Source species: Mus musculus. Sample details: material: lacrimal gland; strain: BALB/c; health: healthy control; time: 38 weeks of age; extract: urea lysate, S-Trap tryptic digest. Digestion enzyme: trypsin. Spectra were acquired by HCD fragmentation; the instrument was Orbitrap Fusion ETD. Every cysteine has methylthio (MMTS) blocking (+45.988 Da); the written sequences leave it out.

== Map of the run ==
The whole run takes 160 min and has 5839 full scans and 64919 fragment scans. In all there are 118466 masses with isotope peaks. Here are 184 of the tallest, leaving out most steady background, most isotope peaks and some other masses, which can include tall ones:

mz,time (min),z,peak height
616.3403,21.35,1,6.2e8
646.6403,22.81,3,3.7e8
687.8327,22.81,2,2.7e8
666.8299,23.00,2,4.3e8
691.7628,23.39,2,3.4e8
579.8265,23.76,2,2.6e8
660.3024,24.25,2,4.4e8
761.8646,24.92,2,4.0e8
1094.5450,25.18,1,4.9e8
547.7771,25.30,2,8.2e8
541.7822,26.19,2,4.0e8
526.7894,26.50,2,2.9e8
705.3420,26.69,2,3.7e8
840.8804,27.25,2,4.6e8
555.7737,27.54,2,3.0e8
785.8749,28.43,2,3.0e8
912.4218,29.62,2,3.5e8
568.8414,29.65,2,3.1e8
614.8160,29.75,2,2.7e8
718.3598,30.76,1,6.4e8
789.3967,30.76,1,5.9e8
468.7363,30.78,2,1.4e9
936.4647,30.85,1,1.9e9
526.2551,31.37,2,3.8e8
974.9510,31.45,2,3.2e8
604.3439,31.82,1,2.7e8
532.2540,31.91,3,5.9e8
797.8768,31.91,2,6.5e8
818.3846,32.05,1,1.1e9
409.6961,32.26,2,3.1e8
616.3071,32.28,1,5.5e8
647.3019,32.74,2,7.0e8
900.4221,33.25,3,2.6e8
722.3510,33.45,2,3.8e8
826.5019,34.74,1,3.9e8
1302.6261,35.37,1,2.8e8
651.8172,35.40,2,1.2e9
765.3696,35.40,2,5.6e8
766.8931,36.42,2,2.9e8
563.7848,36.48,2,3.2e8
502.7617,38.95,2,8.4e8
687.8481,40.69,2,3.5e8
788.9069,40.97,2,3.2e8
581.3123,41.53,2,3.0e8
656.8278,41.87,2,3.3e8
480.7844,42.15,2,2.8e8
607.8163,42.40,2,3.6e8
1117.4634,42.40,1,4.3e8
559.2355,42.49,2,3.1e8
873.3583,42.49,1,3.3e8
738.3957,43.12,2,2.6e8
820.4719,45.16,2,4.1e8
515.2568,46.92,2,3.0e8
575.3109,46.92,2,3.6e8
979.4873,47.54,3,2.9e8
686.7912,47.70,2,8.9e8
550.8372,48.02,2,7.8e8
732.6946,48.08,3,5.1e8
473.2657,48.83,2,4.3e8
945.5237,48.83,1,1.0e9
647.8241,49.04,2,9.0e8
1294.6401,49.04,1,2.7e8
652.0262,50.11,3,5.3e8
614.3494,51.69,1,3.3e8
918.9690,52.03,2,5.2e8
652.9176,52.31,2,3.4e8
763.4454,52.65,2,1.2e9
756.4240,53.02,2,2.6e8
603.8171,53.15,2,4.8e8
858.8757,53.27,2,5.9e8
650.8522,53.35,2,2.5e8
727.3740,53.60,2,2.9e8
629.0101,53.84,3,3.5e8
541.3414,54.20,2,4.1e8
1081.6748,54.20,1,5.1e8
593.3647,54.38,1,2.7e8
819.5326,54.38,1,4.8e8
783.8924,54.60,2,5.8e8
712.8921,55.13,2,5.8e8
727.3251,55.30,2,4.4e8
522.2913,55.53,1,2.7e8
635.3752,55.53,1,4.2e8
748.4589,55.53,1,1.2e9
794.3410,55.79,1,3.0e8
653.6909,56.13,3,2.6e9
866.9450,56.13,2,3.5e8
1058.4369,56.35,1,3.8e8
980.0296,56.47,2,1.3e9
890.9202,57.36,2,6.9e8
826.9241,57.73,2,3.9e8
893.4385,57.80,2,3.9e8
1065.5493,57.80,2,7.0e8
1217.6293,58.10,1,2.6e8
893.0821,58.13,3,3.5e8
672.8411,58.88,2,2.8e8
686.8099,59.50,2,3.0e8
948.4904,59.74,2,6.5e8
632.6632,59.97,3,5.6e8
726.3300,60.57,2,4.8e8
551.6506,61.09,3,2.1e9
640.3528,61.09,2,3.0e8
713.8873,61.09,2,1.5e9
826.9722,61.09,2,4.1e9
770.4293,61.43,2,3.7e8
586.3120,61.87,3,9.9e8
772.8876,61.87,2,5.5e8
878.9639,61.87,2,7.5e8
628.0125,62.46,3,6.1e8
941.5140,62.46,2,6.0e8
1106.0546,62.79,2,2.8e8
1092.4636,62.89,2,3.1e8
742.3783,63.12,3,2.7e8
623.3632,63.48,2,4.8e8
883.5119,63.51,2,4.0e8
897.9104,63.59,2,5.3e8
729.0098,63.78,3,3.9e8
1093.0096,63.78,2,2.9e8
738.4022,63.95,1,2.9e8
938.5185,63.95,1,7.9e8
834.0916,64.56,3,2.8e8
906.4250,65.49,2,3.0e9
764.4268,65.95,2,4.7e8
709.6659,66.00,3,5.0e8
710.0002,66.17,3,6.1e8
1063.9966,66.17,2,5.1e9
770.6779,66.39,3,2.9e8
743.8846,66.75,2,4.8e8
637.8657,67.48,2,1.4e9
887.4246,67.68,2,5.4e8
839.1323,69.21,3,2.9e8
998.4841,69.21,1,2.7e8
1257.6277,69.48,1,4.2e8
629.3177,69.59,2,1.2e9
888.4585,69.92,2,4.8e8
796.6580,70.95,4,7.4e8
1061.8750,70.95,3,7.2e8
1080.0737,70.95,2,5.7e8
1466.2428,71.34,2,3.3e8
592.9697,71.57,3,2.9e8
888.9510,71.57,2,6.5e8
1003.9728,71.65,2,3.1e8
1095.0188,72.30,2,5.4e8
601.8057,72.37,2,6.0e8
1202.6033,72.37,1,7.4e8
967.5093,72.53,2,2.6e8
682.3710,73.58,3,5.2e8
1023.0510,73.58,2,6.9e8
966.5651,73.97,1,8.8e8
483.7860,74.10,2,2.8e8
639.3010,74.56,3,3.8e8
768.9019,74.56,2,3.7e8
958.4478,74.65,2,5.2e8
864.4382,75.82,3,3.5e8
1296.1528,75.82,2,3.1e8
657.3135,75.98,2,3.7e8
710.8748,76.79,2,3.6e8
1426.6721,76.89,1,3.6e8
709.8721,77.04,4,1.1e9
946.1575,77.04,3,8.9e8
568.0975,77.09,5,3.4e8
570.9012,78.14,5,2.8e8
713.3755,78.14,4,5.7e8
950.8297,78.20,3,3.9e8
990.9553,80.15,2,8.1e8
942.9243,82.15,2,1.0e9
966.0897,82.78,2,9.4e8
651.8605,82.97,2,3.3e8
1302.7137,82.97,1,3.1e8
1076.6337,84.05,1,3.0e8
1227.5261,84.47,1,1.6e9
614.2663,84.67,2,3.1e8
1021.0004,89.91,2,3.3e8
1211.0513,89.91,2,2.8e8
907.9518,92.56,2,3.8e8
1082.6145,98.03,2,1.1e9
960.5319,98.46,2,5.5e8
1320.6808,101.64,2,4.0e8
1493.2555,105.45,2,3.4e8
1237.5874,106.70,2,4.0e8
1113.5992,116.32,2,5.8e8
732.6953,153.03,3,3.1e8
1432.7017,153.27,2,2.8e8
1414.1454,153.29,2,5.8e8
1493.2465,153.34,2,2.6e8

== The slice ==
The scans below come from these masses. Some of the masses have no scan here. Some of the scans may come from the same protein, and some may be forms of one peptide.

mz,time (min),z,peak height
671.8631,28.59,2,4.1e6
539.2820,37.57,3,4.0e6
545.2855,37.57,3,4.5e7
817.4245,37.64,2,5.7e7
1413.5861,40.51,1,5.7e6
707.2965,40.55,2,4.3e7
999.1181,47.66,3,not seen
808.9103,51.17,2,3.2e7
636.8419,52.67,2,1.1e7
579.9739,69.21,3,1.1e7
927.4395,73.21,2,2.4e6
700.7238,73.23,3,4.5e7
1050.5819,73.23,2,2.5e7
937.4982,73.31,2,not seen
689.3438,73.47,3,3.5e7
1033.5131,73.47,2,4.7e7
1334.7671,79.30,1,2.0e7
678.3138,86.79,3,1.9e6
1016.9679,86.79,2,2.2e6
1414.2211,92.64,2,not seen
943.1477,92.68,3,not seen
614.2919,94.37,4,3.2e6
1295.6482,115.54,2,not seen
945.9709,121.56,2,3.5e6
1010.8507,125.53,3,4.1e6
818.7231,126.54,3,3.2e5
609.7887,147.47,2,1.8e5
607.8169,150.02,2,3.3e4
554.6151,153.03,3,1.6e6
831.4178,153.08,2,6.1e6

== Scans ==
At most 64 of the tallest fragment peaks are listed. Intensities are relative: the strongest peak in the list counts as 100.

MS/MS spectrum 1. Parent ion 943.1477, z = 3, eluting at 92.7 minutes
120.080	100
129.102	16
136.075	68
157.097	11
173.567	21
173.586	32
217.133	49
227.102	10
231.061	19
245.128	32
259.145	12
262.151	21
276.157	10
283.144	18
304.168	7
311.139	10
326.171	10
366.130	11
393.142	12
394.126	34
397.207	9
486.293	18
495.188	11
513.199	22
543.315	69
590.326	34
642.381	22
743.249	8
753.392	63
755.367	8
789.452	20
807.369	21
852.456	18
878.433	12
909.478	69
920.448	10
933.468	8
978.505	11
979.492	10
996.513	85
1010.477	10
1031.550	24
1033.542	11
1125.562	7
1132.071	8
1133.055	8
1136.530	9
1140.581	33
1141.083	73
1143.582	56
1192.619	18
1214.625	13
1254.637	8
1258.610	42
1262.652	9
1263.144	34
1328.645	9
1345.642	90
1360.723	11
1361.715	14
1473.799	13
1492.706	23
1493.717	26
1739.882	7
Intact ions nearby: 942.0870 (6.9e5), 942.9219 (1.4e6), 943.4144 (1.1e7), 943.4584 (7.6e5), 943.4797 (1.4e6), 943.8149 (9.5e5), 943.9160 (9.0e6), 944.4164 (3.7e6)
Match: GVFPFPEVSQHELSEINQFVGPLEK (confident, 99%)
From: Complex I assembly factor ACAD9, mitochondrial (Acad9, Q8JZN5)
Peaks accounted for: {"120.080": "imm(F)", "129.102": "a2", "157.097": "b2", "276.157": "y2", "304.168": "b3", "326.171": "int(PEV)", "397.207": "int(GPLE)", "486.293": "y4", "543.315": "y5", "642.381": "y6", "789.452": "y7", "1031.550": "y9", "1132.071": "y20-NH3++", "1140.581": "y20++", "1141.083": "y20++ M+1", "1262.652": "y22++", "1360.723": "y12", "1361.715": "y12 M+1", "1473.799": "y13", "1739.882": "y15"}

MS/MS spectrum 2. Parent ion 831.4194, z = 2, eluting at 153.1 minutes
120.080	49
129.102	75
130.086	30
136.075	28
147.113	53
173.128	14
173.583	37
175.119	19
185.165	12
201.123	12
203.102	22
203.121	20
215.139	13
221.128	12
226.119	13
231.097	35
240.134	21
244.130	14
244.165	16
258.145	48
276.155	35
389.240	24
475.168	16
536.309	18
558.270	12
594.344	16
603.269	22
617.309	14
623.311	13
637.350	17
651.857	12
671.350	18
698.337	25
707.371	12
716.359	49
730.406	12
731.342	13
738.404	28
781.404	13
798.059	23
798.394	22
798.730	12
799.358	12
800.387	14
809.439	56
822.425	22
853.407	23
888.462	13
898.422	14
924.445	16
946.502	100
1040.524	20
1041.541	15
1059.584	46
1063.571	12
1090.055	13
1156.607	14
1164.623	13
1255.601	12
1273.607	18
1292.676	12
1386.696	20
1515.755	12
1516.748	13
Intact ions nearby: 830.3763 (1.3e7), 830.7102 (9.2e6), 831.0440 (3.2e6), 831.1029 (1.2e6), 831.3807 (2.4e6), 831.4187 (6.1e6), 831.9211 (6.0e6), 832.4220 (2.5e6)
Match: TEEDKIHATTFIEK (confident, 99%)
From: ABPA20 (Scgb1b20, E9PWZ2)
Peaks accounted for: {"120.080": "imm(F)", "129.102": "y1-H2O", "130.086": "y1-NH3", "147.113": "y1", "203.102": "a2", "231.097": "b2", "244.130": "int(DK)", "258.145": "y2-H2O", "276.155": "y2", "389.240": "y3", "475.168": "b4", "536.309": "y4", "594.344": "y10++", "603.269": "b5", "637.350": "y5", "651.857": "y11++", "698.337": "b6-H2O", "707.371": "y12-H2O++", "738.404": "y6", "809.439": "y7", "822.425": "prec-H2O++", "853.407": "b7", "924.445": "b8", "946.502": "y8", "1059.584": "y9", "1255.601": "b11-H2O", "1273.607": "b11", "1386.696": "b12"}

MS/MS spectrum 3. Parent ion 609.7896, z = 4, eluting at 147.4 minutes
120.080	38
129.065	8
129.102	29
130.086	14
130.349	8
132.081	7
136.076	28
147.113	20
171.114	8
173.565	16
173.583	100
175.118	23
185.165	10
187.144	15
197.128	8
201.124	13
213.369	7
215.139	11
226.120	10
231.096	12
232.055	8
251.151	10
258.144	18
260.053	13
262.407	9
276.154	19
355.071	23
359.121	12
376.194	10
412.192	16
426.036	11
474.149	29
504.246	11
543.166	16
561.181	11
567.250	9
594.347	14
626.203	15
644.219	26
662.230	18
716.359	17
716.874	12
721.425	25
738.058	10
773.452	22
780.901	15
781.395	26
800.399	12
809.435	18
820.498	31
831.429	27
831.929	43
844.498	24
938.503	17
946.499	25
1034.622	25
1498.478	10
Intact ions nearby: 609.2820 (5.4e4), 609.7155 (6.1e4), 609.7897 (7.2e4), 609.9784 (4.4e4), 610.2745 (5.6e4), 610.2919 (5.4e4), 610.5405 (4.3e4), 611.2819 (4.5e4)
Match: QCVD[-18.0106]STLTEEDKIHATTFIEK (possible, 40%); else QCVDS[-18.0106]TLTEEDKIHATTFIEK (unlikely, 30%); else QCVDST[-18.0106]LTEEDKIHATTFIEK (unlikely, 15%); else another sequence or form (unlikely, 15%)
From: ABPA20 (Scgb1b20, E9PWZ2)
Peaks accounted for (top candidate): {"120.080": "imm(F)", "129.102": "y1-H2O", "130.086": "y1-NH3", "147.113": "y1", "258.144": "y2-H2O", "260.053": "b2-H2O", "276.154": "y2", "359.121": "b3-H2O", "474.149": "b4", "543.166": "b5-H2O", "561.181": "b5", "594.347": "y10++", "644.219": "b6-H2O", "662.230": "b6", "780.901": "y13++", "809.435": "y7", "831.429": "y14++", "831.929": "y14++ M+1", "938.503": "y16++", "946.499": "y8"}

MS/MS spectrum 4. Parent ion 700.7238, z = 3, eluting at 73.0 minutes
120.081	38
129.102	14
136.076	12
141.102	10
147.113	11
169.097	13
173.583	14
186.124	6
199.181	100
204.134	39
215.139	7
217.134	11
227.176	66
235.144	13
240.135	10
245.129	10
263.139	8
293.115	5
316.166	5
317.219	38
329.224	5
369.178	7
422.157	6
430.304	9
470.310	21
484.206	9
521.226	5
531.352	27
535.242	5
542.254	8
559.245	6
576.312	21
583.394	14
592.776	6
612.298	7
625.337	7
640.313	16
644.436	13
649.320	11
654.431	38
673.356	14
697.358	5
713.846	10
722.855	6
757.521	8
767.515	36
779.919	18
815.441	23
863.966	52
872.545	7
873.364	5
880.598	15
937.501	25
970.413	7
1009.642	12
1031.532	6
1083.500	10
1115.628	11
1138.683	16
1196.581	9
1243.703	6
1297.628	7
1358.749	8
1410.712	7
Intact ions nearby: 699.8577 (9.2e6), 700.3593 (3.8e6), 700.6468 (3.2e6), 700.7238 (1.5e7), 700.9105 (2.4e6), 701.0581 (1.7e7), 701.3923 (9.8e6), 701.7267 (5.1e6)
Match: IIFPAAEDKDQDLITIIGK (confident, 99%)
From: Vigilin (Hdlbp, Q8VDJ3)
Peaks accounted for: {"120.081": "imm(F)", "129.102": "y1-H2O", "141.102": "int(PA-CO)", "147.113": "y1", "169.097": "int(PA)", "186.124": "y2-H2O", "199.181": "a2", "204.134": "y2", "215.139": "int(IT)", "217.134": "int(FP-CO)", "227.176": "b2", "240.135": "int(PAA)", "245.129": "int(FP)", "316.166": "int(FPA)", "317.219": "y3", "369.178": "int(PAAE)", "430.304": "y4", "484.206": "int(PAAED)", "531.352": "y5", "576.312": "y16+++", "612.298": "int(PAAEDK)", "625.337": "y17+++", "644.436": "y6", "757.521": "y7", "779.919": "y14++", "815.441": "y15++", "863.966": "y16++", "872.545": "y8", "937.501": "y17++", "1115.628": "y10", "1358.749": "y12"}

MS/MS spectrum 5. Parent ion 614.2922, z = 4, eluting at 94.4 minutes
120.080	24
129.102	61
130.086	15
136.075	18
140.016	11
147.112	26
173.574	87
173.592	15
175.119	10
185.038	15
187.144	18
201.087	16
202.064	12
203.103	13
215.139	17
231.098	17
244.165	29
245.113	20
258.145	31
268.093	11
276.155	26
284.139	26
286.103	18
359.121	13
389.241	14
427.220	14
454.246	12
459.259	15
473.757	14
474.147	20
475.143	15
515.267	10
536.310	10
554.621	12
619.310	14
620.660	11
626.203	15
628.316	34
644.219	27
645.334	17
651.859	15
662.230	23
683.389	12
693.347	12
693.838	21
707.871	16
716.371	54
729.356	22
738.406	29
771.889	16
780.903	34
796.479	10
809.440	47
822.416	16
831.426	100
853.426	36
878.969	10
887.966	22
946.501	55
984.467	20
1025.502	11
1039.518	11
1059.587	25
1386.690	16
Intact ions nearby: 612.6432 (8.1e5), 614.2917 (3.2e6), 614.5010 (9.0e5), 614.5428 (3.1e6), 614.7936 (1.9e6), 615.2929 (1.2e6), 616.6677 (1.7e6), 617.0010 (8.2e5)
Against scan 2, the neutral mass is about 792.32 Da heavier. Shared peaks include that scan's y2, y3, y4, y6, y7, y8, y9 and y11++.
Match: QCVDSTLTEEDKIHATTFIEK (confident, 99%)
From: ABPA20 (Scgb1b20, E9PWZ2)
Peaks accounted for: {"120.080": "imm(F)", "129.102": "y1-H2O", "130.086": "y1-NH3", "147.112": "y1", "187.144": "int(TL-CO)", "203.103": "int(TT)", "215.139": "int(TL)", "231.098": "int(TE)", "258.145": "y2-H2O", "276.155": "y2", "359.121": "b3-H2O", "389.241": "y3", "473.757": "y8++", "474.147": "b4-H2O", "536.310": "y4", "554.621": "y14+++", "651.859": "y11++", "662.230": "b6-H2O", "693.347": "y18+++", "707.871": "y12-NH3++", "716.371": "y12++", "738.406": "y6", "771.889": "y13-H2O++", "780.903": "y13++", "809.440": "y7", "822.416": "y14-H2O++", "831.426": "y14++", "878.969": "y15-H2O++", "887.966": "y15++", "946.501": "y8", "1039.518": "y18++", "1059.587": "y9"}

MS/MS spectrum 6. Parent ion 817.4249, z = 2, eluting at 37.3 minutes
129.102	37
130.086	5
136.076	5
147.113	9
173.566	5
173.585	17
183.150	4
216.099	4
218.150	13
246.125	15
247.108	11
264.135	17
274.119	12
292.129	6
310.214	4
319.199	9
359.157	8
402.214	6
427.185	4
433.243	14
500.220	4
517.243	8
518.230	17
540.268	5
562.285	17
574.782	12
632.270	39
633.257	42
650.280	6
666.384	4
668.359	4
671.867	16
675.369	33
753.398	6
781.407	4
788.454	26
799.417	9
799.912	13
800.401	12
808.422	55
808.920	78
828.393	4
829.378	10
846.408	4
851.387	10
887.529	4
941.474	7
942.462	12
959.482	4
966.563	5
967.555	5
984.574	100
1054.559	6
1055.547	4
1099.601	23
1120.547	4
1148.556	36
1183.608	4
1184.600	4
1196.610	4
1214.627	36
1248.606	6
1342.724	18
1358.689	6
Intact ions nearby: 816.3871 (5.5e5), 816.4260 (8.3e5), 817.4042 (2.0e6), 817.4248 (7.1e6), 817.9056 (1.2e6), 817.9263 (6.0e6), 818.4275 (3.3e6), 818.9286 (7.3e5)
Match: QYKDDPVILENTAK (confident, 99%)
From: ABPA20 (Scgb1b20, E9PWZ2)
Peaks accounted for: {"129.102": "y1-H2O", "130.086": "y1-NH3", "136.076": "imm(Y)", "147.113": "y1", "216.099": "int(NT)", "218.150": "y2", "264.135": "a2", "274.119": "b2-H2O", "292.129": "b2", "310.214": "int(PVI)", "319.199": "y3", "359.157": "int(KDD)", "402.214": "b3-H2O", "427.185": "int(DDPV)", "433.243": "y4", "517.243": "b4-H2O", "518.230": "b4-NH3", "562.285": "y5", "632.270": "b5-H2O", "633.257": "b5-NH3", "650.280": "b5", "666.384": "int(PVILEN)", "671.867": "y12++", "675.369": "y6", "753.398": "y13++", "788.454": "y7", "808.422": "prec-H2O++", "808.920": "prec-NH3++", "828.393": "b7-H2O", "829.378": "b7-NH3", "846.408": "b7", "887.529": "y8", "941.474": "b8-H2O", "942.462": "b8-NH3", "959.482": "b8", "966.563": "y9-H2O", "967.555": "y9-NH3", "984.574": "y9", "1054.559": "b9-H2O", "1055.547": "b9-NH3", "1099.601": "y10", "1183.608": "b10-H2O", "1196.610": "y11-H2O", "1214.627": "y11", "1342.724": "y12"}

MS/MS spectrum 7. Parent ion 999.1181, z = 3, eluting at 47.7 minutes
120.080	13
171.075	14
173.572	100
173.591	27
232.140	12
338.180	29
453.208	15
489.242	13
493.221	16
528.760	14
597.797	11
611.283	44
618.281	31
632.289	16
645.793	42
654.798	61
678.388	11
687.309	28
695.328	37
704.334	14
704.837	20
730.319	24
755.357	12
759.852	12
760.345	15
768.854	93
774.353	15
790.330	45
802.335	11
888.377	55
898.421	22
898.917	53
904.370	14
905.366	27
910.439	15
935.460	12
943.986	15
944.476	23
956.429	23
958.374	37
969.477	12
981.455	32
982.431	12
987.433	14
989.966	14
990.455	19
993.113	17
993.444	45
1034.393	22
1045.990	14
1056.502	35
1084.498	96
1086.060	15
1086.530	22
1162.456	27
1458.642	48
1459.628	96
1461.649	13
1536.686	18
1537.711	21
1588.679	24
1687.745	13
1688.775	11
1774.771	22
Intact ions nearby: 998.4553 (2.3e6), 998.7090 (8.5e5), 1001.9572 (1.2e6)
Match: FPDREENPVHSVEPSIQEN[+0.9840]GDEAGEGR (confident, 99%)
From: Vigilin (Hdlbp, Q8VDJ3)
Peaks accounted for: {"120.080": "imm(F)", "232.140": "y2", "453.208": "int(HSVE)", "489.242": "y5", "493.221": "b8++", "611.283": "b10++", "618.281": "y6", "645.793": "b11-H2O++", "654.798": "b11++", "695.328": "b12-H2O++", "704.334": "b12++", "704.837": "b12++ M+1", "730.319": "y14++", "759.852": "b13-H2O++", "760.345": "b13-NH3++", "768.854": "b13++", "774.353": "b6", "790.330": "y8", "888.377": "b7", "905.366": "y9", "956.429": "y18++", "981.455": "b17++", "993.113": "prec-H2O+++", "993.444": "prec-NH3+++", "1034.393": "y10", "1045.990": "b18++", "1056.502": "a9", "1084.498": "b9", "1162.456": "y11", "1459.628": "y14", "1536.686": "b13", "1588.679": "y15", "1687.745": "y16", "1774.771": "y17"}

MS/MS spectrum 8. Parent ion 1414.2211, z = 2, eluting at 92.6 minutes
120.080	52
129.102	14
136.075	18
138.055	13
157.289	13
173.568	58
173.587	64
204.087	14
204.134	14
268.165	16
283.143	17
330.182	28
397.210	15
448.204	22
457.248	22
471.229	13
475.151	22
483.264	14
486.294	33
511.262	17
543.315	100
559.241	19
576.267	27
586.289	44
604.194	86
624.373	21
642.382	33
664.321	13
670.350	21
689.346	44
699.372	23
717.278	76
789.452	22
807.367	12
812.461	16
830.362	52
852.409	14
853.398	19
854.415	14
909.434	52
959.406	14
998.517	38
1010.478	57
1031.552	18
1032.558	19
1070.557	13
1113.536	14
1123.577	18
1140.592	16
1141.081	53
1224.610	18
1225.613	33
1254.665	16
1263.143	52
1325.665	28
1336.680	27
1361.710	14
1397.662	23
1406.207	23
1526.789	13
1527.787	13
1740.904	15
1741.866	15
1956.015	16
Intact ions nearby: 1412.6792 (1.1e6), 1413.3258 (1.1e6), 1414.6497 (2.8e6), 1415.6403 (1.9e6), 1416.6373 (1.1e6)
The same neutral mass as scan 1, at another charge and at about the same time. Recurring here: that scan's y4, y5, y6, y7, y9 and y20++.
Match: GVFPFPEVSQHELSEINQFVGPLEK (probable, 85%); else another sequence or form (unlikely, 15%)
From: Complex I assembly factor ACAD9, mitochondrial (Acad9, Q8JZN5)
Peaks accounted for: {"120.080": "imm(F)", "129.102": "a2", "486.294": "y4", "543.315": "y5", "624.373": "y6-H2O", "642.382": "y6", "789.452": "y7", "1031.552": "y9", "1032.558": "y9 M+1", "1140.592": "y20++", "1225.613": "b11"}
Probably co-isolated: VTFYVNENGQCSLTTITGYLQEDGK, charge 2, m/z 1413.65; its peaks: y2 204.134, y4 448.204, y5 576.267, y6 689.346, y7 852.409, y8 909.434, y9 1010.478, y11 1224.610, y12 1325.665

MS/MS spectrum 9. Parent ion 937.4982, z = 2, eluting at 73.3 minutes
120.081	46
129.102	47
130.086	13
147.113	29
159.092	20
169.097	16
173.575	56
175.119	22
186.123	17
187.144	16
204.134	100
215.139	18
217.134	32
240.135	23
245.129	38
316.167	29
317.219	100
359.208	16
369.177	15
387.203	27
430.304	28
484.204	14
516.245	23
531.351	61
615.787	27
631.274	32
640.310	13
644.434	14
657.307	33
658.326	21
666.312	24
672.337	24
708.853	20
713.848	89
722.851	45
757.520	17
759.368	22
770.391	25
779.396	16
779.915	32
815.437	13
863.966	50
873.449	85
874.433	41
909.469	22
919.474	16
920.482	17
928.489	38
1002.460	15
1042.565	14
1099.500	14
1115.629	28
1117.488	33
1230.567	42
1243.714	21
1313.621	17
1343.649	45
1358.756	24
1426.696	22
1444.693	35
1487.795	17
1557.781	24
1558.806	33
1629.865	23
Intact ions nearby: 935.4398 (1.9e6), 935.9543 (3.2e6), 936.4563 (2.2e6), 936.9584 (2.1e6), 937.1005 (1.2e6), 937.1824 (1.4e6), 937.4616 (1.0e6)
Relative to scan 4, this peptide measures about 226.17 Da lighter. Shared peaks include that scan's y5, y6, y7, y10, y12, y14++, y15++ and y16++.
Match: FPAAEDKDQDLITIIGK (confident, 99%)
From: Vigilin (Hdlbp, Q8VDJ3)
Peaks accounted for: {"120.081": "imm(F)", "129.102": "y1-H2O", "130.086": "y1-NH3", "147.113": "y1", "169.097": "int(PA)", "186.123": "y2-H2O", "187.144": "int(IT-CO)", "204.134": "y2", "215.139": "int(IT)", "217.134": "a2", "240.135": "int(PAA)", "245.129": "b2", "316.167": "b3", "317.219": "y3", "359.208": "a4", "369.177": "int(PAAE)", "387.203": "b4", "430.304": "y4", "484.204": "int(PAAED)", "516.245": "b5", "531.351": "y5", "615.787": "b11++", "631.274": "b6", "644.434": "y6", "713.848": "b13-H2O++", "722.851": "b13++", "757.520": "y7", "759.368": "b7", "770.391": "b14-H2O++", "779.396": "b14++", "779.915": "y14++", "815.437": "y15++", "863.966": "y16++", "928.489": "prec-H2O++", "1002.460": "b9", "1115.629": "y10", "1117.488": "b10", "1230.567": "b11", "1243.714": "y11", "1343.649": "b12", "1358.756": "y12", "1426.696": "b13-H2O", "1444.693": "b13", "1487.795": "y13", "1557.781": "b14", "1629.865": "y15"}

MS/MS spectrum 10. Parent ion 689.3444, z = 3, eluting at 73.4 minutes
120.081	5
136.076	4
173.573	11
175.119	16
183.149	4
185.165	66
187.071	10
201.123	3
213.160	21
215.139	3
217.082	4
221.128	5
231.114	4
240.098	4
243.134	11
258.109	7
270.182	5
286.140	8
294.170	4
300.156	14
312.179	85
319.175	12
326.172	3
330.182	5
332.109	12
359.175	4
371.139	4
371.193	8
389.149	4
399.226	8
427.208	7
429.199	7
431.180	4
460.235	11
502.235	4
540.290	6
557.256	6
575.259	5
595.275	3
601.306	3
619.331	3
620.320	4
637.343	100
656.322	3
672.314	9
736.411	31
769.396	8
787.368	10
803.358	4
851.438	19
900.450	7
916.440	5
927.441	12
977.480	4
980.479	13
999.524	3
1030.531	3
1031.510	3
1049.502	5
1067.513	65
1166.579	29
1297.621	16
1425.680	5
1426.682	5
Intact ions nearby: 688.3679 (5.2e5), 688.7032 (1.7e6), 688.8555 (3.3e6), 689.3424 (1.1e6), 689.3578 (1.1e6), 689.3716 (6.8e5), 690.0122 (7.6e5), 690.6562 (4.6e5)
Match: IVGELEQMVSEDVPLDHR (confident, 99%)
From: Vigilin (Hdlbp, Q8VDJ3)
Peaks accounted for: {"175.119": "y1", "185.165": "a2", "187.071": "int(GE)", "213.160": "b2", "215.139": "int(EL-CO)", "217.082": "int(SE)", "240.098": "int(EQ-H2O)", "243.134": "int(EL)", "258.109": "int(EQ)", "270.182": "b3", "286.140": "int(VGE)", "294.170": "y2-H2O", "300.156": "int(GEL)", "312.179": "y2", "319.175": "y5++", "326.172": "int(PLD)", "332.109": "int(SED)", "359.175": "int(QMV)", "371.139": "int(EQM-H2O)", "371.193": "int(LEQ)", "389.149": "int(EQM)", "399.226": "b4", "427.208": "y3", "429.199": "int(GELE)", "431.180": "int(VSED)", "502.235": "int(LEQM)", "540.290": "y4", "619.331": "y5-H2O", "620.320": "y5-NH3", "637.343": "y5", "736.411": "y6", "851.438": "y7", "900.450": "b8", "927.441": "y16++", "980.479": "y8", "999.524": "b9", "1049.502": "y9-H2O", "1067.513": "y9", "1166.579": "y10", "1297.621": "y11", "1425.680": "y12", "1426.682": "y12 M+1"}

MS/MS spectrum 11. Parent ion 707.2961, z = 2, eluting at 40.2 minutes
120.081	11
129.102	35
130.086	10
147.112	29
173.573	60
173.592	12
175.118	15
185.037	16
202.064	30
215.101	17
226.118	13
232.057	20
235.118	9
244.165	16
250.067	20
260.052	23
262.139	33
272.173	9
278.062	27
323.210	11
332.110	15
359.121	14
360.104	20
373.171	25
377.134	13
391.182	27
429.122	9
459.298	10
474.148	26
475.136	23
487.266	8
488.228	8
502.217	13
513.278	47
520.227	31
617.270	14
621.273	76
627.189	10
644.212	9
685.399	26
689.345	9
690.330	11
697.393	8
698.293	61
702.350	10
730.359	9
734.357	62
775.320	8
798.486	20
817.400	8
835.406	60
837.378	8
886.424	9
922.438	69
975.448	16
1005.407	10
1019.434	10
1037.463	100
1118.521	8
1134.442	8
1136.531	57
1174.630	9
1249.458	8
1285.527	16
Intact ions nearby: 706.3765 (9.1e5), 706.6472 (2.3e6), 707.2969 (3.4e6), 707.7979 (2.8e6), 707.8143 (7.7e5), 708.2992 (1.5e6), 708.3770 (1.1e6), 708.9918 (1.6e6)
Match: QCVDSTLTEEDK (confident, 99%)
From: ABPA20 (Scgb1b20, E9PWZ2)
Peaks accounted for: {"129.102": "y1-H2O", "130.086": "y1-NH3", "147.112": "y1", "215.101": "int(VD)", "250.067": "a2", "260.052": "b2-H2O", "262.139": "y2", "278.062": "b2", "359.121": "b3-H2O", "360.104": "b3-NH3", "373.171": "y3-H2O", "377.134": "b3", "391.182": "y3", "474.148": "b4-H2O", "475.136": "b4-NH3", "502.217": "y4-H2O", "520.227": "y4", "621.273": "y5", "698.293": "prec-H2O++", "734.357": "y6", "817.400": "y7-H2O", "835.406": "y7", "922.438": "y8", "1005.407": "b9-H2O", "1037.463": "y9", "1118.521": "y10-H2O", "1134.442": "b10-H2O", "1136.531": "y10", "1285.527": "y11"}

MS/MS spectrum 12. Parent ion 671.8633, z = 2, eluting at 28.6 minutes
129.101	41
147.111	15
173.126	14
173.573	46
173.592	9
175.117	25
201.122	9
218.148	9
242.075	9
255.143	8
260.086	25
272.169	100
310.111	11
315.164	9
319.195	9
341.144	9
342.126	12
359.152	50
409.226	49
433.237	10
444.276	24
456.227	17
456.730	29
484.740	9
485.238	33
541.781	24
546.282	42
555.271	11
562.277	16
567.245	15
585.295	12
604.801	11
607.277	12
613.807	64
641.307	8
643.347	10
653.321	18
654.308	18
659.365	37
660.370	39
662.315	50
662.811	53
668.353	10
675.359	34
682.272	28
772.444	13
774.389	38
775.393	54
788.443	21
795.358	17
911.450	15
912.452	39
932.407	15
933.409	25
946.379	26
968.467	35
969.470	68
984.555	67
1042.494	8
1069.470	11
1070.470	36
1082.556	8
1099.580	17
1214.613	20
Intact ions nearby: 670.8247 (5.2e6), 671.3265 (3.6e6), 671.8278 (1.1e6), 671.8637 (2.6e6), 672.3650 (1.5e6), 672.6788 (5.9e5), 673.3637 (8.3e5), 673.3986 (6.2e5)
Against scan 6, this peptide measures about 291.12 Da lighter. Recurring here: that scan's y3, y4, y5, y6, y7, y9, y10 and y11. Moved by the same mass: that scan's b5 to 359.152 (b3 here), b7 to 555.271 (b5 here), b8 to 668.353 (b6 here).
Match: KDDPVILENTAK (confident, 99%)
From: ABPA20 (Scgb1b20, E9PWZ2)
Peaks accounted for: {"129.101": "y1-H2O", "147.111": "y1", "201.122": "y2-NH3", "218.148": "y2", "319.195": "y3", "341.144": "b3-H2O", "342.126": "b3-NH3", "359.152": "b3", "433.237": "y4", "541.781": "y10-NH3++", "555.271": "b5", "562.277": "y5", "668.353": "b6", "675.359": "y6", "788.443": "y7", "984.555": "y9", "1082.556": "y10-NH3", "1099.580": "y10", "1214.613": "y11"}

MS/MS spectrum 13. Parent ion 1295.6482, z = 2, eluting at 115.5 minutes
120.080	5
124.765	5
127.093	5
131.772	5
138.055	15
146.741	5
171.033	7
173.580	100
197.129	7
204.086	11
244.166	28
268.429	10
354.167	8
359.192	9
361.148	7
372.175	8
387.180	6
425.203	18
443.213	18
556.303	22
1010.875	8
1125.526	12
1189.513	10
Match: ELEALIQNLENVVEDYM[+15.9949]LVDPK (probable, 90%)
From: Vigilin (Hdlbp, Q8VDJ3)
Peaks accounted for: {"244.166": "y2", "354.167": "b3-H2O", "359.192": "y3", "372.175": "b3", "425.203": "b4-H2O", "443.213": "b4", "556.303": "b5", "1125.526": "y9"}

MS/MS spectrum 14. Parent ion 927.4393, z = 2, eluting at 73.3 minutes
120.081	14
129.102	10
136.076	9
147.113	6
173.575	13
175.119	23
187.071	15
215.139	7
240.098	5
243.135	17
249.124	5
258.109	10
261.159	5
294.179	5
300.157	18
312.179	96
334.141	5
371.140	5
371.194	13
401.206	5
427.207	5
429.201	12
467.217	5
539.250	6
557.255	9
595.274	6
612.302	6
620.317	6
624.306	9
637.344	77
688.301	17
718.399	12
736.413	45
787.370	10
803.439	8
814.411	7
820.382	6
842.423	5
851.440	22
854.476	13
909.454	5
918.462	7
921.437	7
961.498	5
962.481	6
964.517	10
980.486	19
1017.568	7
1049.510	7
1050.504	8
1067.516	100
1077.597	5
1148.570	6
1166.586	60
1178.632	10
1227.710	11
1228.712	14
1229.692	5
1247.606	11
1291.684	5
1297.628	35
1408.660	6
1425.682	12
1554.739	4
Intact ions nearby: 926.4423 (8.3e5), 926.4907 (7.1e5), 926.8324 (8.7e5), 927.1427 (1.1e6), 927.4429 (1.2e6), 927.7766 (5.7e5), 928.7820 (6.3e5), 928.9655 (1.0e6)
Relative to scan 10, the neutral mass is about 212.15 Da lighter. Recurring here: that scan's y5, y6, y7, y8, y9, y10, y11 and y12. Moved by the same mass: that scan's b8 to 688.301 (b6 here), b9 to 787.370 (b7 here).
Match: GELEQMVSEDVPLDHR (confident, 99%)
From: Vigilin (Hdlbp, Q8VDJ3)
Peaks accounted for: {"175.119": "y1", "187.071": "b2", "215.139": "int(EL-CO)", "240.098": "int(EQ-H2O)", "243.135": "int(EL)", "258.109": "int(EQ)", "300.157": "b3", "312.179": "y2", "371.194": "int(LEQ)", "401.206": "a4", "427.207": "y3", "429.201": "b4", "539.250": "b5-H2O", "557.255": "b5", "620.317": "y5-NH3", "637.344": "y5", "688.301": "b6", "718.399": "y6-H2O", "736.413": "y6", "787.370": "b7", "851.440": "y7", "962.481": "y8-H2O", "980.486": "y8", "1049.510": "y9-H2O", "1067.516": "y9", "1148.570": "y10-H2O", "1166.586": "y10", "1297.628": "y11", "1408.660": "y12-NH3", "1425.682": "y12", "1554.739": "y13"}

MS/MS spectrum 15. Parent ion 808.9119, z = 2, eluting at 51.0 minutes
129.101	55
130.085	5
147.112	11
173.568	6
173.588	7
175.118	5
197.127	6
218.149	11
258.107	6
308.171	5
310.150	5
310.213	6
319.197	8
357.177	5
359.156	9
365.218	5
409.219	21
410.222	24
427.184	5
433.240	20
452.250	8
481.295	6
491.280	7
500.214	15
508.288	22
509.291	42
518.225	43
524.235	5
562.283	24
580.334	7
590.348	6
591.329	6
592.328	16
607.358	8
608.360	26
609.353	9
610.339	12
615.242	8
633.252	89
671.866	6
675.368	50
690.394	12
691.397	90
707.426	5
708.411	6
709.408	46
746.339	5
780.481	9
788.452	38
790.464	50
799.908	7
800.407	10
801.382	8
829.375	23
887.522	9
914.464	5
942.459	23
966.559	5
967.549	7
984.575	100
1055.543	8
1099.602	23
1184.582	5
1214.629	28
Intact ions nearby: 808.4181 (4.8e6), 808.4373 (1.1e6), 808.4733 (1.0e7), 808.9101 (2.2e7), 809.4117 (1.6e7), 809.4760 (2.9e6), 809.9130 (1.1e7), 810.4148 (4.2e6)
Compared with scan 6, this peptide measures about 17.03 Da lighter. Shared peaks include scan 6's y5, y6, y7, y8, y9, y10, y11 and y12++. Moved by the same mass: that scan's b5 to 633.252, b7 to 829.375, b8 to 942.459.
Match: [-17.0265]-QYKDDPVILENTAK (confident, 99%)
From: ABPA20 (Scgb1b20, E9PWZ2)
Peaks accounted for: {"129.101": "y1-H2O", "130.085": "y1-NH3", "147.112": "y1", "197.127": "int(PV)", "218.149": "y2", "310.213": "int(PVI)", "319.197": "y3", "357.177": "int(LEN)", "359.156": "int(KDD)", "427.184": "int(DDPV)", "433.240": "y4", "500.214": "b4-H2O", "518.225": "b4", "562.283": "y5", "615.242": "b5-H2O", "633.252": "b5", "671.866": "y12++", "675.368": "y6", "788.452": "y7", "799.908": "prec-H2O++", "800.407": "prec-NH3++", "801.382": "a7", "829.375": "b7", "887.522": "y8", "914.464": "a8", "942.459": "b8", "966.559": "y9-H2O", "967.549": "y9-NH3", "984.575": "y9", "1055.543": "b9", "1099.602": "y10", "1184.582": "b10", "1214.629": "y11"}

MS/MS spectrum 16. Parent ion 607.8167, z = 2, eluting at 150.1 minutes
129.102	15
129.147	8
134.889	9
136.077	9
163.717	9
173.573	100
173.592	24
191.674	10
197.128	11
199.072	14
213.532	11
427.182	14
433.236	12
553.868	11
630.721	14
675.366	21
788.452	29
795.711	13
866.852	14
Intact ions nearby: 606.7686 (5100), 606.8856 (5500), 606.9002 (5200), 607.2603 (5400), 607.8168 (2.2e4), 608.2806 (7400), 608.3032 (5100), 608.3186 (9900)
Relative to scan 12, this peptide measures about 128.09 Da lighter. The peaks in common include scan 12's y4, y6 and y7. Shifted by that mass: that scan's b5 to 427.182 (b4 here).
Match: DDPVILENTAK (probable, 90%)
From: ABPA20 (Scgb1b20, E9PWZ2)
Peaks accounted for: {"129.102": "y1-H2O", "427.182": "b4", "433.236": "y4", "675.366": "y6", "788.452": "y7"}

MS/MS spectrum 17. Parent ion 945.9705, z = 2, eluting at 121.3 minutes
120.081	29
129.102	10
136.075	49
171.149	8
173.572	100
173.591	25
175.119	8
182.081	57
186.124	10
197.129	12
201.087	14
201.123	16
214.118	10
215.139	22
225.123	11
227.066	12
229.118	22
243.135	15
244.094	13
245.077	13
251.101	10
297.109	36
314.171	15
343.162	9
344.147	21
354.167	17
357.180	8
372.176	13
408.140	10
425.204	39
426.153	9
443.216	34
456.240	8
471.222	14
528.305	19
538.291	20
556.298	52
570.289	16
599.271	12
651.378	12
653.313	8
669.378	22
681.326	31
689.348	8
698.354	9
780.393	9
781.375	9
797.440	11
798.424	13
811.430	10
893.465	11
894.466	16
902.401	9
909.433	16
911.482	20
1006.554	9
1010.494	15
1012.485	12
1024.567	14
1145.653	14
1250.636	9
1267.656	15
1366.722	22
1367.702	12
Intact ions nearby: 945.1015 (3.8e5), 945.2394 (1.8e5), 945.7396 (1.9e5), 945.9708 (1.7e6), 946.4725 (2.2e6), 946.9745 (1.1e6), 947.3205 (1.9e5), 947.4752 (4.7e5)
Relative to scan 13, the neutral mass is about 699.36 Da lighter. Shared peaks include scan 13's b3, b4 and b5.
Match: ELEALIQNLENVVEDY (confident, 99%)
From: Vigilin (Hdlbp, Q8VDJ3)
Peaks accounted for: {"136.075": "imm(Y)", "182.081": "y1", "186.124": "int(NV-CO)", "201.087": "int(EA)", "201.123": "int(VE-CO)", "214.118": "int(NV)", "215.139": "a2", "225.123": "b2-H2O", "227.066": "int(ED-H2O)", "229.118": "int(VE)", "243.135": "b2", "244.094": "int(EN)", "245.077": "int(ED)", "297.109": "y2", "314.171": "int(LEA)", "343.162": "int(ENV)", "344.147": "int(VED)", "354.167": "b3-H2O", "357.180": "int(NLE)", "372.176": "b3", "408.140": "y3-H2O", "425.204": "b4-H2O", "426.153": "y3", "443.216": "b4", "471.222": "int(NLEN)", "528.305": "a5", "538.291": "b5-H2O", "556.298": "b5", "651.378": "b6-H2O", "669.378": "b6", "797.440": "b7", "893.465": "b8-H2O", "894.466": "b8-NH3", "911.482": "b8", "1006.554": "b9-H2O", "1024.567": "b9", "1250.636": "b11-NH3", "1267.656": "b11", "1366.722": "b12"}

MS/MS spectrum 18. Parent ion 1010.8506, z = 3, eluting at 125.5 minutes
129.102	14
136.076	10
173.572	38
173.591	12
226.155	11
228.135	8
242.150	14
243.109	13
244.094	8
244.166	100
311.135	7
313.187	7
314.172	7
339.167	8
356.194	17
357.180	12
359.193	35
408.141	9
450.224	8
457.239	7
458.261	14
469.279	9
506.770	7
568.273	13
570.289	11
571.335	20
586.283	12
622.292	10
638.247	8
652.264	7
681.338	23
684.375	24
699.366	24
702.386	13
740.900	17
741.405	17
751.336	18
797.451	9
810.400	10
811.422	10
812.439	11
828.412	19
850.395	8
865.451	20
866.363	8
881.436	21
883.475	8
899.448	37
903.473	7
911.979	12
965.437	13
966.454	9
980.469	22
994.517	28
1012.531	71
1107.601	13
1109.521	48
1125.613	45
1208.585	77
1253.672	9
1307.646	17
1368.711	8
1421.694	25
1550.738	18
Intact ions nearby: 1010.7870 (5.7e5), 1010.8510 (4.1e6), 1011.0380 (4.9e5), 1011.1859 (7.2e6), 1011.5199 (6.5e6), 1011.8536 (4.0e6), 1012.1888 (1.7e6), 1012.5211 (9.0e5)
Match: EAQKELEALIQNLENVVEDYMLVDPK (confident, 99%)
From: Vigilin (Hdlbp, Q8VDJ3)
Peaks accounted for: {"129.102": "y1-H2O", "136.076": "imm(Y)", "226.155": "y2-H2O", "228.135": "int(NL)", "242.150": "int(IQ)", "243.109": "int(QN)", "244.094": "int(EN)", "244.166": "y2", "311.135": "b3-H2O", "313.187": "int(NVV)", "314.172": "int(LEA)", "339.167": "int(NLE-H2O)", "356.194": "int(IQN)", "357.180": "int(NLE)", "359.193": "y3", "408.141": "int(EDY)", "450.224": "b8++", "457.239": "b4", "458.261": "y4", "469.279": "int(LIQN)", "506.770": "b9++", "568.273": "b5-H2O", "586.283": "b5", "699.366": "b6", "702.386": "y6", "740.900": "b13++", "741.405": "b13++ M+1", "810.400": "b7-H2O", "828.412": "b7", "865.451": "y7", "881.436": "b8-H2O", "899.448": "b8", "903.473": "b16-NH3++", "911.979": "b16++", "980.469": "y8", "994.517": "b9-H2O", "1012.531": "b9", "1107.601": "b10-H2O", "1109.521": "y9", "1125.613": "b10", "1208.585": "y10", "1253.672": "b11", "1307.646": "y11", "1421.694": "y12", "1550.738": "y13"}

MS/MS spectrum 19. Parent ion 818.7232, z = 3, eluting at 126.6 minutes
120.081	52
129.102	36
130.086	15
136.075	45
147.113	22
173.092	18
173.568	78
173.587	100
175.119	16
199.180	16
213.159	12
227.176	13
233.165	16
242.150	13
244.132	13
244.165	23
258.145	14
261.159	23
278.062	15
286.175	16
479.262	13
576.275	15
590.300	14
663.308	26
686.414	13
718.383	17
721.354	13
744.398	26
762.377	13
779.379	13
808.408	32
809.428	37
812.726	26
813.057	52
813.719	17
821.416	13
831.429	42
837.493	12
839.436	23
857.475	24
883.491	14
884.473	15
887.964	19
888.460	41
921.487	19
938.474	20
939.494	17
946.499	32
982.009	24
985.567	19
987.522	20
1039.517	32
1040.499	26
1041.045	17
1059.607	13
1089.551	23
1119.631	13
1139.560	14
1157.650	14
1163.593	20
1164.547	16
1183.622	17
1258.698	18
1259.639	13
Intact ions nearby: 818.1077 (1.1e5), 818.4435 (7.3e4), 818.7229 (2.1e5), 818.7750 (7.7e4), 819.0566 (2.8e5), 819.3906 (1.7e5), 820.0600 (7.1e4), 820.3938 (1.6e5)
The same neutral mass as scan 5, at another charge, but 32 min later. Shared peaks include scan 5's y1, y8, y14++, y15++ and y18++.
Match: QCVDSTLTEEDKIHATTFIEK (probable, 90%)
From: ABPA20 (Scgb1b20, E9PWZ2)
Peaks accounted for: {"120.081": "imm(F)", "129.102": "y1-H2O", "130.086": "y1-NH3", "147.113": "y1", "258.145": "y2-H2O", "278.062": "b2", "812.726": "prec-H2O+++", "813.057": "prec-H2O+++ M+1", "831.429": "y14++", "887.964": "y15++", "946.499": "y8", "982.009": "y17++", "1039.517": "y18++"}

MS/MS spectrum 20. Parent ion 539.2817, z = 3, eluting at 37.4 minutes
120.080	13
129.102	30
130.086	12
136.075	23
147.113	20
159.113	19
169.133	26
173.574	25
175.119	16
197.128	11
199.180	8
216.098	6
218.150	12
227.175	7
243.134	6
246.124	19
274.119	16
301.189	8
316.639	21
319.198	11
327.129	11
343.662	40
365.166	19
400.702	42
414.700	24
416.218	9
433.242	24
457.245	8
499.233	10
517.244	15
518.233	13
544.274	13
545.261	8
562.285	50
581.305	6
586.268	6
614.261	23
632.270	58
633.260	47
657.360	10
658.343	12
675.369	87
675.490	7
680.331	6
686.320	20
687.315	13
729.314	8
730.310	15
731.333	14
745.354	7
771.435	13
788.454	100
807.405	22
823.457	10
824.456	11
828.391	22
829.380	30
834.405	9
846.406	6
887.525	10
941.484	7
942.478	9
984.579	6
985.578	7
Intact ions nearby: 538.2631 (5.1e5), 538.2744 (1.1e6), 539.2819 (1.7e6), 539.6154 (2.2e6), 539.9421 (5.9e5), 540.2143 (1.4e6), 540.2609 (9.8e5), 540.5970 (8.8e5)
Relative to scan 6, this peptide measures about 18.01 Da lighter. Recurring here: that scan's y2, y3, y4, y5, y6, y7, y8 and y9. Moved by the same mass: scan 6's b5 to 632.270, b7 to 828.391, b8 to 941.484.
Match: QYKD[-18.0106]DPVILENTAK (likely, 70%); else QYKDD[-18.0106]PVILENTAK (unlikely, 15%); else another sequence or form (unlikely, 15%)
From: ABPA20 (Scgb1b20, E9PWZ2)
Peaks accounted for (top candidate): {"129.102": "y1-H2O", "130.086": "y1-NH3", "136.075": "imm(Y)", "147.113": "y1", "169.133": "int(PV-CO)", "197.128": "int(PV)", "199.180": "int(IL-CO)", "216.098": "int(NT)", "218.150": "y2", "227.175": "int(IL)", "243.134": "int(LE)", "274.119": "b2-H2O", "301.189": "y3-H2O", "316.639": "b5++", "319.198": "y3", "365.166": "b6++", "414.700": "b7++", "416.218": "y4-NH3", "433.242": "y4", "499.233": "b4-H2O", "517.244": "b4", "544.274": "y5-H2O", "545.261": "y5-NH3", "562.285": "y5", "614.261": "b5-H2O", "632.270": "b5", "657.360": "y6-H2O", "658.343": "y6-NH3", "675.369": "y6", "788.454": "y7", "828.391": "b7", "887.525": "y8", "941.484": "b8", "984.579": "y9", "985.578": "y9 M+1"}

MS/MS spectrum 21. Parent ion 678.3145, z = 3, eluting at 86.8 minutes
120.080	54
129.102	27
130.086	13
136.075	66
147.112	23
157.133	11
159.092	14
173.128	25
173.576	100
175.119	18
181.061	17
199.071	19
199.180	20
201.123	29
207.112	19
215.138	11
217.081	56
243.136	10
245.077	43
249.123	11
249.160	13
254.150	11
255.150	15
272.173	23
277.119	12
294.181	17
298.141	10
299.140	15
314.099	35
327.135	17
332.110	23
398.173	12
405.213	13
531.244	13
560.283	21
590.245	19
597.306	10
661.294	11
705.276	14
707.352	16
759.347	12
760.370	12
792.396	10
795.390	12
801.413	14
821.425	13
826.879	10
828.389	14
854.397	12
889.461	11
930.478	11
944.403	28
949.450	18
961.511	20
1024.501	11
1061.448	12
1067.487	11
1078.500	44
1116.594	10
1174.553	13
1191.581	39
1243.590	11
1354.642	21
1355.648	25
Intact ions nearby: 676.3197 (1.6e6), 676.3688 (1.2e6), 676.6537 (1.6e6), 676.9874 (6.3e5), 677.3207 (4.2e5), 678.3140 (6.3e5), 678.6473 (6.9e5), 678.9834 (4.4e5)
Match: DESLAYYIENQFHEFK (confident, 99%)
From: Transferrin receptor protein 1 (Tfrc, Q62351)
Peaks accounted for: {"120.080": "imm(F)", "129.102": "y1-H2O", "130.086": "y1-NH3", "136.075": "imm(Y)", "147.112": "y1", "173.128": "int(SL-CO)", "201.123": "int(SL)", "215.138": "int(IE-CO)", "217.081": "a2", "243.136": "int(IE)", "245.077": "b2", "249.123": "int(EF-CO)", "277.119": "int(EF)", "294.181": "y2", "299.140": "int(YY-CO)", "314.099": "b3-H2O", "327.135": "int(YY)", "332.110": "b3", "398.173": "int(AYY)", "405.213": "y3-H2O", "531.244": "y8-NH3++", "560.283": "y4", "707.352": "y5", "759.347": "y11++", "949.450": "y7", "1078.500": "y8", "1174.553": "y9-NH3", "1191.581": "y9", "1354.642": "y10", "1355.648": "y10 M+1"}

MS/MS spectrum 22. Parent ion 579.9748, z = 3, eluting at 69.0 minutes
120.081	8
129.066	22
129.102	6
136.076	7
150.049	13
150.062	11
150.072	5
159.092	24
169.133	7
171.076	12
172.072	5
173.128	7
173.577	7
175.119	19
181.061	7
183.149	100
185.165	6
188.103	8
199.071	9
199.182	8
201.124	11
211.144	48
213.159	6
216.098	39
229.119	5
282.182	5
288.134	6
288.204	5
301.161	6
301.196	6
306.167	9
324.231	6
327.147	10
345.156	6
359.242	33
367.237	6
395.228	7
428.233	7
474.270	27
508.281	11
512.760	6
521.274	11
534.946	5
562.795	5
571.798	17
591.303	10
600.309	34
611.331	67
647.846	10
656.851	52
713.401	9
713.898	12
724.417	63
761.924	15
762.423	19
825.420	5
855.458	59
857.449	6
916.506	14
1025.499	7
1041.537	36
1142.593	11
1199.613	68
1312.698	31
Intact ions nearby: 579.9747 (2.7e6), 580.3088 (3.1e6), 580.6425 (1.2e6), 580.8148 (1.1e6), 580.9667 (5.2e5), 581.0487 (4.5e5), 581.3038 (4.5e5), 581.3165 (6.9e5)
Match: TNPILGTWMLHDAIR (likely, 75%); else another sequence or form (unlikely, 25%)
Peaks accounted for: {"159.092": "imm(W)", "175.119": "y1", "183.149": "int(PI-CO)", "188.103": "a2", "199.071": "b2-NH3", "211.144": "int(PI)", "216.098": "b2", "288.204": "y2", "306.167": "y5++", "324.231": "int(PIL)", "327.147": "int(GTW-H2O)", "345.156": "int(GTW)", "359.242": "y3", "428.233": "y7++", "474.270": "y4", "508.281": "y13+++", "512.760": "y8-NH3++", "521.274": "y8++", "562.795": "y9-H2O++", "571.798": "y9++", "591.303": "y10-H2O++", "600.309": "y10++", "611.331": "y5", "647.846": "y11-H2O++", "656.851": "y11++", "713.401": "y12++", "713.898": "y12++ M+1", "724.417": "y6", "761.924": "y13++", "762.423": "y13++ M+1", "855.458": "y7", "1041.537": "y8", "1142.593": "y9", "1199.613": "y10", "1312.698": "y11"}

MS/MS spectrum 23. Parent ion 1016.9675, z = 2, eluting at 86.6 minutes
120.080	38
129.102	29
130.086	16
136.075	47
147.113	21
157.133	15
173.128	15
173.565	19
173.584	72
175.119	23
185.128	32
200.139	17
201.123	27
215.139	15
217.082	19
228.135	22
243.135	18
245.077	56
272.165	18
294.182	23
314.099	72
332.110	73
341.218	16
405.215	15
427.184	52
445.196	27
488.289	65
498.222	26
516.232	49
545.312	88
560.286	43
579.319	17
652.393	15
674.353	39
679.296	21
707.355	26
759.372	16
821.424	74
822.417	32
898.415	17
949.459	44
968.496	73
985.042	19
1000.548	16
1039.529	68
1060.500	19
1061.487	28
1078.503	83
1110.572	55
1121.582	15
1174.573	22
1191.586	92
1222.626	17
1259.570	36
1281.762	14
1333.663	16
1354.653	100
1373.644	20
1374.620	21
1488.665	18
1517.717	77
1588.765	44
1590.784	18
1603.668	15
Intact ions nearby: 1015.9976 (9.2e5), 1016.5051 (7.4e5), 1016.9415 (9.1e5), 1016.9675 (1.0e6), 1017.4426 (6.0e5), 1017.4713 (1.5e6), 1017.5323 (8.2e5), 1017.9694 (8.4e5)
The same neutral mass as scan 21, in a different charge state and at about the same time. The peaks in common include that scan's y1, y2, y4, y5, y7, y8, y9 and y10.
Match: DESLAYYIENQFHEFK (confident, 99%)
From: Transferrin receptor protein 1 (Tfrc, Q62351)
Peaks accounted for: {"120.080": "imm(F)", "129.102": "y1-H2O", "130.086": "y1-NH3", "136.075": "imm(Y)", "147.113": "y1", "173.128": "int(SL-CO)", "201.123": "int(SL)", "215.139": "int(IE-CO)", "217.082": "a2", "243.135": "int(IE)", "245.077": "b2", "272.165": "int(SLA)", "294.182": "y2", "314.099": "b3-H2O", "332.110": "b3", "405.215": "y3-H2O", "427.184": "b4-H2O", "445.196": "b4", "498.222": "b5-H2O", "516.232": "b5", "560.286": "y4", "679.296": "b6", "707.355": "y5", "949.459": "y7", "1060.500": "y8-H2O", "1061.487": "y8-NH3", "1078.503": "y8", "1174.573": "y9-NH3", "1191.586": "y9", "1354.653": "y10", "1517.717": "y11", "1588.765": "y12"}
Probably co-isolated: LATGSDDNCAAFFEGPPFK, charge 2, m/z 1016.94; its peaks: b2 185.128, y4 488.289, y5 545.312, y6 674.353, y7 821.424, y8 968.496, y9 1039.529, y10 1110.572, y11 1259.570, y14 1603.668

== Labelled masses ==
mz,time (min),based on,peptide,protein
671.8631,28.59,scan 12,KDDPVILENTAK,Scgb1b20
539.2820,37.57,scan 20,QYKD[-18.0106]DPVILENTAK (site uncertain),Scgb1b20
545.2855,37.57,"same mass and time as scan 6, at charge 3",QYKDDPVILENTAK,Scgb1b20
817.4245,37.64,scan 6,QYKDDPVILENTAK,Scgb1b20
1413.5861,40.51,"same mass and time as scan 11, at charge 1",QCVDSTLTEEDK,Scgb1b20
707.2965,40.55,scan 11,QCVDSTLTEEDK,Scgb1b20
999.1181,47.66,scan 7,FPDREENPVHSVEPSIQEN[+0.9840]GDEAGEGR,Hdlbp
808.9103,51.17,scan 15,[-17.0265]-QYKDDPVILENTAK,Scgb1b20
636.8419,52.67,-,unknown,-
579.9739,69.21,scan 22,TNPILGTWMLHDAIR (uncertain),-
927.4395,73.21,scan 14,GELEQMVSEDVPLDHR,Hdlbp
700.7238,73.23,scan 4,IIFPAAEDKDQDLITIIGK,Hdlbp
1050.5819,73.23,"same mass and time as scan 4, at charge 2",IIFPAAEDKDQDLITIIGK,Hdlbp
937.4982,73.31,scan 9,FPAAEDKDQDLITIIGK,Hdlbp
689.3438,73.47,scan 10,IVGELEQMVSEDVPLDHR,Hdlbp
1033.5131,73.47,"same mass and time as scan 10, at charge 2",IVGELEQMVSEDVPLDHR,Hdlbp
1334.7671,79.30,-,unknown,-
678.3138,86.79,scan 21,DESLAYYIENQFHEFK,Tfrc
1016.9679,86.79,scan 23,DESLAYYIENQFHEFK,Tfrc
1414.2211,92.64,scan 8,GVFPFPEVSQHELSEINQFVGPLEK,Acad9
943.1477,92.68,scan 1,GVFPFPEVSQHELSEINQFVGPLEK,Acad9
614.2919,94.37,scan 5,QCVDSTLTEEDKIHATTFIEK,Scgb1b20
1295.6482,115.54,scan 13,ELEALIQNLENVVEDYM[+15.9949]LVDPK,Hdlbp
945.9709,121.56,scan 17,ELEALIQNLENVVEDY,Hdlbp
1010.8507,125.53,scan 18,EAQKELEALIQNLENVVEDYMLVDPK,Hdlbp
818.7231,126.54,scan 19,QCVDSTLTEEDKIHATTFIEK,Scgb1b20
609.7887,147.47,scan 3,QCVD[-18.0106]STLTEEDKIHATTFIEK (site uncertain),Scgb1b20
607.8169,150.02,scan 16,DDPVILENTAK,Scgb1b20
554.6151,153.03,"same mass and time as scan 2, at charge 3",TEEDKIHATTFIEK,Scgb1b20
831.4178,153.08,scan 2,TEEDKIHATTFIEK,Scgb1b20

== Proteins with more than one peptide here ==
- Scans 2, 3, 5, 6, 11, 12, 15, 16, 19 and 20: 6 peptides of ABPA20 (Scgb1b20, E9PWZ2). These scans cover residues 50-63 and 66-86 of its 93 residues.
- Scans 4, 7, 9, 10, 13, 14, 17 and 18: 8 peptides of Vigilin (Hdlbp, Q8VDJ3). These scans cover residues 761-779, 785-810, 909-935 and 1120-1137 of its 1268 residues.